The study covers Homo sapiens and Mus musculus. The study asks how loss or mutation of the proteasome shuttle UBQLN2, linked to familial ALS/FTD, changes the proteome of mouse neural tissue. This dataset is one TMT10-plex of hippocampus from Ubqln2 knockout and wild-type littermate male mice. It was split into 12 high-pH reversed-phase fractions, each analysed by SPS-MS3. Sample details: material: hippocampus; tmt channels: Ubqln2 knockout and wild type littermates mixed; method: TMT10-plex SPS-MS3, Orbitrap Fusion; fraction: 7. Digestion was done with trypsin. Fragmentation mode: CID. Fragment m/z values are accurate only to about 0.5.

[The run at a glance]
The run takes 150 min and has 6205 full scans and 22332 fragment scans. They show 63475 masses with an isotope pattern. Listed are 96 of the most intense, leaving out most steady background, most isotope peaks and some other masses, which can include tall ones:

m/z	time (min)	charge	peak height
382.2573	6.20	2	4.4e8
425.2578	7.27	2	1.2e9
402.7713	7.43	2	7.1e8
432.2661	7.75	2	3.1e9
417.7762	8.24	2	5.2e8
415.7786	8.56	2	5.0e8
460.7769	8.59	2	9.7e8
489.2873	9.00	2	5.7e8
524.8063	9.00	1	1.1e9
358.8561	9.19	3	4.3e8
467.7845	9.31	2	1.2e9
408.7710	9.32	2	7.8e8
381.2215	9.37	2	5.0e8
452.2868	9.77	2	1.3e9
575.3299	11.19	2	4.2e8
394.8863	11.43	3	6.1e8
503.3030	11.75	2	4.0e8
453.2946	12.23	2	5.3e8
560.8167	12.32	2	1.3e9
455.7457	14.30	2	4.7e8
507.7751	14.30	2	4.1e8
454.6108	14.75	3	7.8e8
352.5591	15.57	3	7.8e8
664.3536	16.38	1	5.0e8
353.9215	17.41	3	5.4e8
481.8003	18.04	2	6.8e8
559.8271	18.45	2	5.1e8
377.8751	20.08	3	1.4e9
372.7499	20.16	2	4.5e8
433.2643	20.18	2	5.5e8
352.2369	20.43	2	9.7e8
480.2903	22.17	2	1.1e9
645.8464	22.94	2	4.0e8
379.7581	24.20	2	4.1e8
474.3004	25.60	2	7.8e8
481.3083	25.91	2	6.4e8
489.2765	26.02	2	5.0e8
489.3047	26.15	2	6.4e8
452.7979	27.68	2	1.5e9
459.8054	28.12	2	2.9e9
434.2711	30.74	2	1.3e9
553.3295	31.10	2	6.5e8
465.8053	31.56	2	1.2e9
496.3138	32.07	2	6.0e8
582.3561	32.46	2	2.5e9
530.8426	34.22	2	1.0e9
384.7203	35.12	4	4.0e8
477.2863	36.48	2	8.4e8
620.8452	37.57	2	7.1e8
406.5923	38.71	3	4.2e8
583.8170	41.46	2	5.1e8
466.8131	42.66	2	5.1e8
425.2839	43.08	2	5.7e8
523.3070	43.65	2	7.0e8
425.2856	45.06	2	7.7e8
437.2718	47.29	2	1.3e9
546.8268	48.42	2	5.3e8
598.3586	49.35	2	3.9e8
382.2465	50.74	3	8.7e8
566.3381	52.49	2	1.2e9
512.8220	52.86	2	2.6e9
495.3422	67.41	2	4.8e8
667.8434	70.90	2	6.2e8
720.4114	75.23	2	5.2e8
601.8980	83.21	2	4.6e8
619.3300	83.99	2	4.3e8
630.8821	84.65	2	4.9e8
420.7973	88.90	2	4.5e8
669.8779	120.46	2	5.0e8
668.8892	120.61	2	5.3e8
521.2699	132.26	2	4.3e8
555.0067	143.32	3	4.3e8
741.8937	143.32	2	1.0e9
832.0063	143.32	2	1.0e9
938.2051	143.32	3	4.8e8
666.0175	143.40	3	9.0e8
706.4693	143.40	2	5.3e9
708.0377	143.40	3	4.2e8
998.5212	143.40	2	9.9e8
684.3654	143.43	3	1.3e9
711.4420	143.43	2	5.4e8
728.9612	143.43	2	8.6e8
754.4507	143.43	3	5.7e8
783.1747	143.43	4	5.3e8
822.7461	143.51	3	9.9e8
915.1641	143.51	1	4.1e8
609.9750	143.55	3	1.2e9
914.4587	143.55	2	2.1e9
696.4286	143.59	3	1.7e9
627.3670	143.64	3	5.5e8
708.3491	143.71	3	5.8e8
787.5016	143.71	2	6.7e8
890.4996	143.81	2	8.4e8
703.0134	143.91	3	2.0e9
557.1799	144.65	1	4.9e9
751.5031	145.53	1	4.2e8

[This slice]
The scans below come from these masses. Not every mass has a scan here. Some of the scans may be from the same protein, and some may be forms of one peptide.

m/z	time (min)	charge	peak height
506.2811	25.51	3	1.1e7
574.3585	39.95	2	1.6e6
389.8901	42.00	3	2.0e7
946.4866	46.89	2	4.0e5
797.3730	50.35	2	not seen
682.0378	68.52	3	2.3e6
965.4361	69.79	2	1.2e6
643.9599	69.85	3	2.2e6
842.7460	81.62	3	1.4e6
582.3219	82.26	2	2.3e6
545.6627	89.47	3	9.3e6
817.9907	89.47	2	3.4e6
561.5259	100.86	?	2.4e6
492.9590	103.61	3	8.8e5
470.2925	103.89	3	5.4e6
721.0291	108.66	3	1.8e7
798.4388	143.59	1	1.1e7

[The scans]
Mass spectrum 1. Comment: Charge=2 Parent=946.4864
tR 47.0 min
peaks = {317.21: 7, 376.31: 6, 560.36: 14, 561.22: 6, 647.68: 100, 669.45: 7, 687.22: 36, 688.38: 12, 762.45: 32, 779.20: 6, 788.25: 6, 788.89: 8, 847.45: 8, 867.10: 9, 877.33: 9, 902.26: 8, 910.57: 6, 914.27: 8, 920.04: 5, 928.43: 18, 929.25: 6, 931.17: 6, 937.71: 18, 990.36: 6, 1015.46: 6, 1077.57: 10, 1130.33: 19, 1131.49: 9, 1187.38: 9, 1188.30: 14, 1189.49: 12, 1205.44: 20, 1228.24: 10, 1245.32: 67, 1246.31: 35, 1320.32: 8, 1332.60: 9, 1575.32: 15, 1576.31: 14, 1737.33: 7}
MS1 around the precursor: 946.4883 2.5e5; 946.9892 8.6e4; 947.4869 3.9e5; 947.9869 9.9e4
Peptide candidates:
- (+229.16)-SPSADQSLDDSPSK(+229.16) [99%]
From: Isoform 12 of Potassium voltage-gated channel subfamily KQT member 2 (Kcnq2, Q9Z351-12) (or a close relative)
Fragment matches: 376.31: y(1)+, 560.36: y(3)+, 762.45: y(5)+, 877.33: y(6)+, 990.36: y(7)+, 1077.57: y(8)+, 1205.44: y(9)+, 1320.32: y(10)+, 788.25: y(13)++, 317.21: b(1)+, 687.22: b(5)+, 902.26: b(7)+, 1015.46: b(8)+, 1130.33: b(9)+, 1245.32: b(10)+, 1332.60: b(11)+, 1187.38: y(9)-H2O+, 779.20: y(13)-H2O++, 669.45: b(5)-H2O+, 1228.24: b(10)-NH3+, 937.71: parent-H2O++, 561.22: y(3)+ isotope, 688.38: b(5)+ isotope, 1131.49: b(9)+ isotope, 1246.31: b(10)+ isotope

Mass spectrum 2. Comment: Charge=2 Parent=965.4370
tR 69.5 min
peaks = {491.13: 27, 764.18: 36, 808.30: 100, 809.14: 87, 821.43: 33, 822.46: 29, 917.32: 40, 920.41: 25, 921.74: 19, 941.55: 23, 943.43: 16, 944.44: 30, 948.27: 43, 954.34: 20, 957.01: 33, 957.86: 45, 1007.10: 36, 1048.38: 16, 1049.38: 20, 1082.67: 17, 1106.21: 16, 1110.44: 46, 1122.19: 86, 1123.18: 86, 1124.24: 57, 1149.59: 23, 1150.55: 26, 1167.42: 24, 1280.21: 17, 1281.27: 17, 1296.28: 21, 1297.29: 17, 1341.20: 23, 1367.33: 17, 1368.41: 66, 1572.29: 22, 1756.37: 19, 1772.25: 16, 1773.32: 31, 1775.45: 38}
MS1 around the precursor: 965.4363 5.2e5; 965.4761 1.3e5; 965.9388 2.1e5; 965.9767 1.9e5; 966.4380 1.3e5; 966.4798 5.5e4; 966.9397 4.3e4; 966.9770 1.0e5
Peptide candidates:
- (+229.16)-EC(+57.02)MNGGEDFASQVTR [90%]
From: Astrotactin-1 (Astn1, Q61137)
Fragment matches: 808.30: y(7)+, 1280.21: y(12)+, 764.18: b(4)+, 821.43: b(5)+, 1007.10: b(7)+, 1122.19: b(8)+, 491.13: a(2)+

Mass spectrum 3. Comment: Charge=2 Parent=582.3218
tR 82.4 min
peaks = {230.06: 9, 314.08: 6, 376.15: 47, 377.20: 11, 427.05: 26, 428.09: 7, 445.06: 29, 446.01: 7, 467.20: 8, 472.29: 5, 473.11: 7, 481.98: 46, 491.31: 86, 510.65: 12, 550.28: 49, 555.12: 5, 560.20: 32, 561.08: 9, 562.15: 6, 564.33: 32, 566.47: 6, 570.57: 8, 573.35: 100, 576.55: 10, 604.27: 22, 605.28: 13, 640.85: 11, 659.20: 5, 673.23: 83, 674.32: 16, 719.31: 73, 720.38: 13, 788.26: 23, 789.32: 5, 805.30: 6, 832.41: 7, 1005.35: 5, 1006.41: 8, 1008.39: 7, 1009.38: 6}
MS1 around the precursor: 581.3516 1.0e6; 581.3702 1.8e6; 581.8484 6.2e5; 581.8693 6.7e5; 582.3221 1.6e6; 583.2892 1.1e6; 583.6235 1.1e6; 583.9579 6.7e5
Peptide candidates:
- (+42.01)-TSTLDLDK(+229.16) [99%]
From: RAS guanyl-releasing protein 2 (Rasgrp2, Q9QUG9)
Fragment matches: 376.15: y(1)+, 491.31: y(2)+, 604.27: y(3)+, 719.31: y(4)+, 832.41: y(5)+, 467.20: y(6)++, 510.65: y(7)++, 445.06: b(4)+, 560.20: b(5)+, 673.23: b(6)+, 788.26: b(7)+, 473.11: y(2)-H2O+, 314.08: b(3)-H2O+, 427.05: b(4)-H2O+, 573.35: parent-H2O++, 377.20: y(1)+ isotope, 428.09: b(4)-H2O+ isotope, 446.01: b(4)+ isotope, 561.08: b(5)+ isotope, 674.32: b(6)+ isotope, 720.38: y(4)+ isotope, 789.32: b(7)+ isotope

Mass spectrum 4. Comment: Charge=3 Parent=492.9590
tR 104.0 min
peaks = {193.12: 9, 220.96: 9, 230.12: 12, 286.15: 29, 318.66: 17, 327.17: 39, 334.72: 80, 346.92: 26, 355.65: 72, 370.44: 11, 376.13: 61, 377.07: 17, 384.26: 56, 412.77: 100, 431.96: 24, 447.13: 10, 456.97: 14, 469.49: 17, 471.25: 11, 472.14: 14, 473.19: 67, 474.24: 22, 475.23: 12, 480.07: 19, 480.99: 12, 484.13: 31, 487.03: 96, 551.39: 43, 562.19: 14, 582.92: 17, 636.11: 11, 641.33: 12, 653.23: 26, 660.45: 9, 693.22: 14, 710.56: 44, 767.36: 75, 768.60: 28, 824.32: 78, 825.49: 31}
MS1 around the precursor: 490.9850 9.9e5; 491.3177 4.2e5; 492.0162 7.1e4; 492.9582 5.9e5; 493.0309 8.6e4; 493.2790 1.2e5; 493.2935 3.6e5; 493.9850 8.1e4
Peptide candidates:
- (+229.16)-FPPPVGYNK(+229.16) [99%]
From: Fragile X messenger ribonucleoprotein 1 (Fmr1, P35922)
Fragment matches: 376.13: y(1)+, 653.23: y(3)+, 327.17: y(3)++, 355.65: y(4)++, 334.72: b(4)++, 767.36: b(5)+, 384.26: b(5)++, 824.32: b(6)+, 412.77: b(6)++, 551.39: b(8)++, 472.14: y(2)-H2O+, 473.19: y(2)-NH3+, 693.22: y(4)-NH3+, 487.03: parent-H2O+++, 825.49: b(6)+ isotope

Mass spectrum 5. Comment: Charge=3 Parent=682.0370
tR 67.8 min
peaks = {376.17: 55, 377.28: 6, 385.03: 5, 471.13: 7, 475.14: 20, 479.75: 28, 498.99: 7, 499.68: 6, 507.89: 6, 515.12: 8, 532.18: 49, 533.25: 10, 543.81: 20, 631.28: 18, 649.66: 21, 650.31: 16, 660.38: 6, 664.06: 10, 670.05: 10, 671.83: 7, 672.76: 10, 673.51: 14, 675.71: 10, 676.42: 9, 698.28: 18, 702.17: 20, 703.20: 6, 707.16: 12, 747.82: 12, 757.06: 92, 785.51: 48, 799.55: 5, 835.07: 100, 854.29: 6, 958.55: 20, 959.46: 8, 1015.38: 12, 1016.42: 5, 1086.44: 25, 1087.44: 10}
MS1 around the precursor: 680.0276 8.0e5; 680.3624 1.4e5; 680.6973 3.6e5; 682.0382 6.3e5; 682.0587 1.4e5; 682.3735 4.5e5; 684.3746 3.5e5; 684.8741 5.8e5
Peptide candidates:
- (+229.16)-SAQDAPSEAPTEVGVK(+229.16) [99%]
From: Contactin-1 (Cntn1, P12960)
Fragment matches: 376.17: y(1)+, 475.14: y(2)+, 532.18: y(3)+, 958.55: y(7)+, 479.75: y(7)++, 671.83: y(11)++, 702.17: b(5)+, 799.55: b(6)+, 1015.38: b(8)+, 1086.44: b(9)+, 543.81: b(9)++, 757.06: b(13)++, 785.51: b(14)++, 835.07: b(15)++, 747.82: b(13)-H2O++, 515.12: y(8)++ or y(3)-NH3+, 631.28: y(4)+ or b(4)+, 698.28: b(12)-H2O++ or y(12)-H2O++, 707.16: b(12)++ or y(12)++, 377.28: y(1)+ isotope, 533.25: y(3)+ isotope, 703.20: b(5)+ isotope, 959.46: y(7)+ isotope, 1016.42: b(8)+ isotope, 1087.44: b(9)+ isotope

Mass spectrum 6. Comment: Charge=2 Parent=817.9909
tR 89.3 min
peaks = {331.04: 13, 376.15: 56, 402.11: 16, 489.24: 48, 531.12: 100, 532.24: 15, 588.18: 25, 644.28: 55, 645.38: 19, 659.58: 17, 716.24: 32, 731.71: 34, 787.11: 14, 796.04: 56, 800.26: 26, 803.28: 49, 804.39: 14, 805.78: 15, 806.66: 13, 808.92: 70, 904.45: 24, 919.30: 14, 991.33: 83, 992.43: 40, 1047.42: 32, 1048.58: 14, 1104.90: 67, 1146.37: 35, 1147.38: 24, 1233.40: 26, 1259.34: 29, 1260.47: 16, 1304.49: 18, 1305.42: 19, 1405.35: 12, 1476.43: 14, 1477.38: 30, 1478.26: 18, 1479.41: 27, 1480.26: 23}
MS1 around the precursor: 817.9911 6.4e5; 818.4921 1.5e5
Peptide candidates:
- (+229.16)-TAEISTSGAVLK(+229.16) [99%]
From: Contactin-1 (Cntn1, P12960)
Fragment matches: 376.15: y(1)+, 489.24: y(2)+, 588.18: y(3)+, 659.58: y(4)+, 716.24: y(5)+, 803.28: y(6)+, 904.45: y(7)+, 991.33: y(8)+, 1233.40: y(10)+, 1304.49: y(11)+, 331.04: b(1)+, 402.11: b(2)+, 531.12: b(3)+, 644.28: b(4)+, 919.30: b(7)+, 1047.42: b(9)+, 1146.37: b(10)+, 1259.34: b(11)+, 808.92: parent-H2O++, 532.24: b(3)+ isotope, 645.38: b(4)+ isotope, 804.39: y(6)+ isotope, 992.43: y(8)+ isotope, 1048.58: b(9)+ isotope, 1147.38: b(10)+ isotope, 1260.47: b(11)+ isotope

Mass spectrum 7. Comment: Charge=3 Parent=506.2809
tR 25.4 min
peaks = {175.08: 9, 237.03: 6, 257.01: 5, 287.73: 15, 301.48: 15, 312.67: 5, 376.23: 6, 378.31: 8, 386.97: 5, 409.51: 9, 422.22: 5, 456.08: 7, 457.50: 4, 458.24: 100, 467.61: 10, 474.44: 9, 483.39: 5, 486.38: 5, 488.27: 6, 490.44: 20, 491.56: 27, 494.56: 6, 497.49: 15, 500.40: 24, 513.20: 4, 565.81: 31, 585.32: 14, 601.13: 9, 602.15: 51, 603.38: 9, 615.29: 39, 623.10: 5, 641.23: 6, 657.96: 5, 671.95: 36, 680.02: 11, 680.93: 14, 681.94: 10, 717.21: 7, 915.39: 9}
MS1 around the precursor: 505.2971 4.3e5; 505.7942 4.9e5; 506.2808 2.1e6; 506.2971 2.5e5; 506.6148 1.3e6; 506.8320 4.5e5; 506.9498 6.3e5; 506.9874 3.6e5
Peptide candidates:
- (+229.16)-SREPTDTNVLR [99%]
From: Tetratricopeptide repeat protein 9B (Ttc9b, Q9D6E4)
Fragment matches: 175.08: y(1)+, 386.97: y(3)+, 717.21: y(6)+, 409.51: y(7)++, 601.13: y(10)++, 237.03: b(2)++, 565.81: b(8)++, 615.29: b(9)++, 671.95: b(10)++, 456.08: b(2)-NH3+, 301.48: y(5)++ or b(3)++, 458.24: y(8)++ or b(6)++, 602.15: b(3)+ or y(5)+, 915.39: y(8)+ or b(6)+

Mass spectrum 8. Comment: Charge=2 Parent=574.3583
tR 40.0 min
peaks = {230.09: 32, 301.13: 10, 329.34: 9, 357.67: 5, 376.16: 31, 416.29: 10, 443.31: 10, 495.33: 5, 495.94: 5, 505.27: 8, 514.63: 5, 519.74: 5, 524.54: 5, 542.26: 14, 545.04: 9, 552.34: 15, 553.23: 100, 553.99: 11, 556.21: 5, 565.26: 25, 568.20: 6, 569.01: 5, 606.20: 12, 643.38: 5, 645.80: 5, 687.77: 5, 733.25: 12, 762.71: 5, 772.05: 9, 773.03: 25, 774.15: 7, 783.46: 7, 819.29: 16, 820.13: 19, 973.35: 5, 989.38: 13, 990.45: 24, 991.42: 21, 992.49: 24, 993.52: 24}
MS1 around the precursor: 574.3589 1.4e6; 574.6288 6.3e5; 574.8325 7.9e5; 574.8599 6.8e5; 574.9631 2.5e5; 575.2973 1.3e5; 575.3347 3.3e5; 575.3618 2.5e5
Peptide candidates:
- (+229.16)-VGGVTEK(+229.16) [95%]
From: E2F-associated phosphoprotein (Eapp, Q5BU09)
Fragment matches: 376.16: y(1)+, 505.27: y(2)+, 606.20: y(3)+, 819.29: y(6)+, 329.34: b(1)+, 443.31: b(3)+, 542.26: b(4)+, 643.38: b(5)+, 301.13: a(1)+, 565.26: parent-H2O++

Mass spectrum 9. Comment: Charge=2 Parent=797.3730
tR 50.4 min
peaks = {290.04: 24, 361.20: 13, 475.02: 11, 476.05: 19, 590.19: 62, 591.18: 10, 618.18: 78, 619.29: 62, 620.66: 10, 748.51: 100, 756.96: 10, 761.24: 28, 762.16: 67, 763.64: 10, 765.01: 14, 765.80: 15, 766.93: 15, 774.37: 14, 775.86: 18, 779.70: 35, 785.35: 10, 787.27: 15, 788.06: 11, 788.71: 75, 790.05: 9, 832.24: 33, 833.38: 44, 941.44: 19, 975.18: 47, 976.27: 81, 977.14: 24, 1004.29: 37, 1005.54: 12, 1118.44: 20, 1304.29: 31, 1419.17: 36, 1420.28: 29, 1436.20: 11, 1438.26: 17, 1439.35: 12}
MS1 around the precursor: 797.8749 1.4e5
Peptide candidates:
- (+229.16)-MNN(+0.98)GDVDLTNDR [55%]
- (+229.16)-MN(+0.98)NGDVDLTNDR [40%]
The fragments leave the site open.
From: Contactin-1 (Cntn1, P12960)
Fragment matches under the best match: 290.04: y(2)+, 618.18: y(5)+, 832.24: y(7)+, 1004.29: y(9)+, 361.20: b(1)+, 475.02: b(2)+, 590.19: b(3)+, 762.16: b(5)+, 976.27: b(7)+, 591.18: b(3)+ isotope, 977.14: b(7)+ isotope

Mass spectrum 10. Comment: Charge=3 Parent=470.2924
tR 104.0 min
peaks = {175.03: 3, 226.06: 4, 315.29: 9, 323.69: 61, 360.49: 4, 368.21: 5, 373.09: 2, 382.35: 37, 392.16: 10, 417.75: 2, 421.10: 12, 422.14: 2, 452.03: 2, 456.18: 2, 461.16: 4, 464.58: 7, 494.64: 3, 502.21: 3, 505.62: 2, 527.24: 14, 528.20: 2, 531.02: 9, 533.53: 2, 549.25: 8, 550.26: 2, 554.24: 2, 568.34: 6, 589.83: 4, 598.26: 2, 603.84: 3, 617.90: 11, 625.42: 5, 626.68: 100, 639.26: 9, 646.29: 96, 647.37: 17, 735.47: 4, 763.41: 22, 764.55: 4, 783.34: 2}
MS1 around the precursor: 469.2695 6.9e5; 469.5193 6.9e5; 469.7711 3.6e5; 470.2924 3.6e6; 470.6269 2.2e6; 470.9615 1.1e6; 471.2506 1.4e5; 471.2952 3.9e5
Peptide candidates:
- (+229.16)-IIAVHPQFVR [99%]
From: Vacuolar protein sorting-associated protein 41 homolog (Vps41, Q5KU39)
Fragment matches: 175.03: y(1)+, 421.10: y(3)+, 549.25: y(4)+, 646.29: y(5)+, 323.69: y(5)++, 783.34: y(6)+, 392.16: y(6)++, 456.18: b(2)+, 527.24: b(3)+, 763.41: b(5)+, 382.35: b(5)++, 568.34: b(8)++, 617.90: b(9)++, 315.29: y(5)-NH3++ or a(1)+, 422.14: y(3)+ isotope, 528.20: b(3)+ isotope, 550.26: y(4)+ isotope, 647.37: y(5)+ isotope, 764.55: b(5)+ isotope

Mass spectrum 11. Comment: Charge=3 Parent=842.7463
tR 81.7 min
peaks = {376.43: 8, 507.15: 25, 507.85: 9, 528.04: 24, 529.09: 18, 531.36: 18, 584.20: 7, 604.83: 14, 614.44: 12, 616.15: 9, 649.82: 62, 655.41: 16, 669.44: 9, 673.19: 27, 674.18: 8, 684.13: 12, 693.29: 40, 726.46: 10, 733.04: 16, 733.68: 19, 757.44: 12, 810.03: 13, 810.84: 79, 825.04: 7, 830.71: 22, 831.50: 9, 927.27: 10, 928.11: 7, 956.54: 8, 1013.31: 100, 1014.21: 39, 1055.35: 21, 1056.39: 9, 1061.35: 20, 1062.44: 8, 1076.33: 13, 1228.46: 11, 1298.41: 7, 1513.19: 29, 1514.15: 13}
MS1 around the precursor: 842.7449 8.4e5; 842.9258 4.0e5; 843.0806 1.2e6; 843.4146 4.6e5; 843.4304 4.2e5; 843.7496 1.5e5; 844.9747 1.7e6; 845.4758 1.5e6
Peptide candidates:
- (+229.16)-QILAADDVGDASQPDGAGPTDQR [90%]
From: Zinc finger and BTB domain-containing protein 7A (Zbtb7a, O88939)
Fragment matches: 616.15: y(5)+, 673.19: y(6)+, 1013.31: y(10)+, 507.15: y(10)++, 1228.46: y(12)+, 584.20: b(3)+, 655.41: b(4)+, 726.46: b(5)+, 956.54: b(7)+, 1298.41: b(11)+, 649.82: b(11)++, 693.29: b(12)++, 757.44: b(13)++, 614.44: b(10)++ or y(12)++, 927.27: b(17)++ or y(19)-H2O++, 1055.35: b(8)+ or b(20)++, 674.18: y(6)+ isotope, 1014.21: y(10)+ isotope

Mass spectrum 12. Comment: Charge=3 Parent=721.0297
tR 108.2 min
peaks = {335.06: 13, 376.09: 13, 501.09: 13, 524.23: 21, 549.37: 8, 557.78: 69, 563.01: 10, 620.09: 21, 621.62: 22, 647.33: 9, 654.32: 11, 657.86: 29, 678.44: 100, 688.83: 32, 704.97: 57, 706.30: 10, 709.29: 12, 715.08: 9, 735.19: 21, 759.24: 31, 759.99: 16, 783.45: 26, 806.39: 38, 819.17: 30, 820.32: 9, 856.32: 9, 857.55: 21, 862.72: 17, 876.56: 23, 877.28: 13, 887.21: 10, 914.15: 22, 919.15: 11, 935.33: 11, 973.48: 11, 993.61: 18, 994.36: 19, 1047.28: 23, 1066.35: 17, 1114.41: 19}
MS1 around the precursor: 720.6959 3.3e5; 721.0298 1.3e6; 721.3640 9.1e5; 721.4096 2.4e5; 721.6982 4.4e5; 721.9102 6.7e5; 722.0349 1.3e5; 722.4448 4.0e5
Peptide candidates:
- (+229.16)-DATEIQNIQIADGDIC(+57.02)R [99%]
From: Vacuolar protein sorting-associated protein 26C (Vps26c, O35075)
Fragment matches: 335.06: y(2)+, 563.01: y(4)+, 620.09: y(5)+, 735.19: y(6)+, 806.39: y(7)+, 919.15: y(8)+, 1047.28: y(9)+, 524.23: y(9)++, 759.24: b(5)+, 887.21: b(6)+, 1114.41: b(8)+, 557.78: b(8)++, 621.62: b(9)++, 678.44: b(10)++, 857.55: b(14)++, 914.15: b(15)++, 994.36: b(16)++, 704.97: b(11)-H2O++, 715.08: parent-H2O+++

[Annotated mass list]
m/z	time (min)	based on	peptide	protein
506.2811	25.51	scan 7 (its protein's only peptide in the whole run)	(+229.16)-SREPTDTNVLR	Ttc9b (rests on one peptide)
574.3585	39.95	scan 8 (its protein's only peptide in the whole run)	(+229.16)-VGGVTEK(+229.16)	Eapp (rests on one peptide)
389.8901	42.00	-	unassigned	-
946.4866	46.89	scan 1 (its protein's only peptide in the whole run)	(+229.16)-SPSADQSLDDSPSK(+229.16)	Kcnq2 (or a close relative) (rests on one peptide)
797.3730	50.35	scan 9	(+229.16)-MNN(+0.98)GDVDLTNDR (site uncertain)	Cntn1
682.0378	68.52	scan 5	(+229.16)-SAQDAPSEAPTEVGVK(+229.16)	Cntn1
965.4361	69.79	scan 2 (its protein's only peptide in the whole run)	(+229.16)-EC(+57.02)MNGGEDFASQVTR	Astn1 (rests on one peptide)
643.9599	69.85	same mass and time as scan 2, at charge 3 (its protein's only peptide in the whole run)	(+229.16)-EC(+57.02)MNGGEDFASQVTR	Astn1 (rests on one peptide)
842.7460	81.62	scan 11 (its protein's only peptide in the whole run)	(+229.16)-QILAADDVGDASQPDGAGPTDQR	Zbtb7a (rests on one peptide)
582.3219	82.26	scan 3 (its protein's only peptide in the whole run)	(+42.01)-TSTLDLDK(+229.16)	Rasgrp2 (rests on one peptide)
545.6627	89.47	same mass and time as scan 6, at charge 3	(+229.16)-TAEISTSGAVLK(+229.16)	Cntn1
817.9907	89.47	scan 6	(+229.16)-TAEISTSGAVLK(+229.16)	Cntn1
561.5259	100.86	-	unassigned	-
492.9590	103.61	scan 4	(+229.16)-FPPPVGYNK(+229.16)	Fmr1
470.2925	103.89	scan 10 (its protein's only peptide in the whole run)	(+229.16)-IIAVHPQFVR	Vps41 (rests on one peptide)
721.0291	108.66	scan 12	(+229.16)-DATEIQNIQIADGDIC(+57.02)R	Vps26c
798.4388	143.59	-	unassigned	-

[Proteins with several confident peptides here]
- Scans 5, 6 and 9: 3 peptides of Contactin-1 (Cntn1, P12960). These scans cover residues 79-90, 285-296 and 805-820 of its 1020 residues.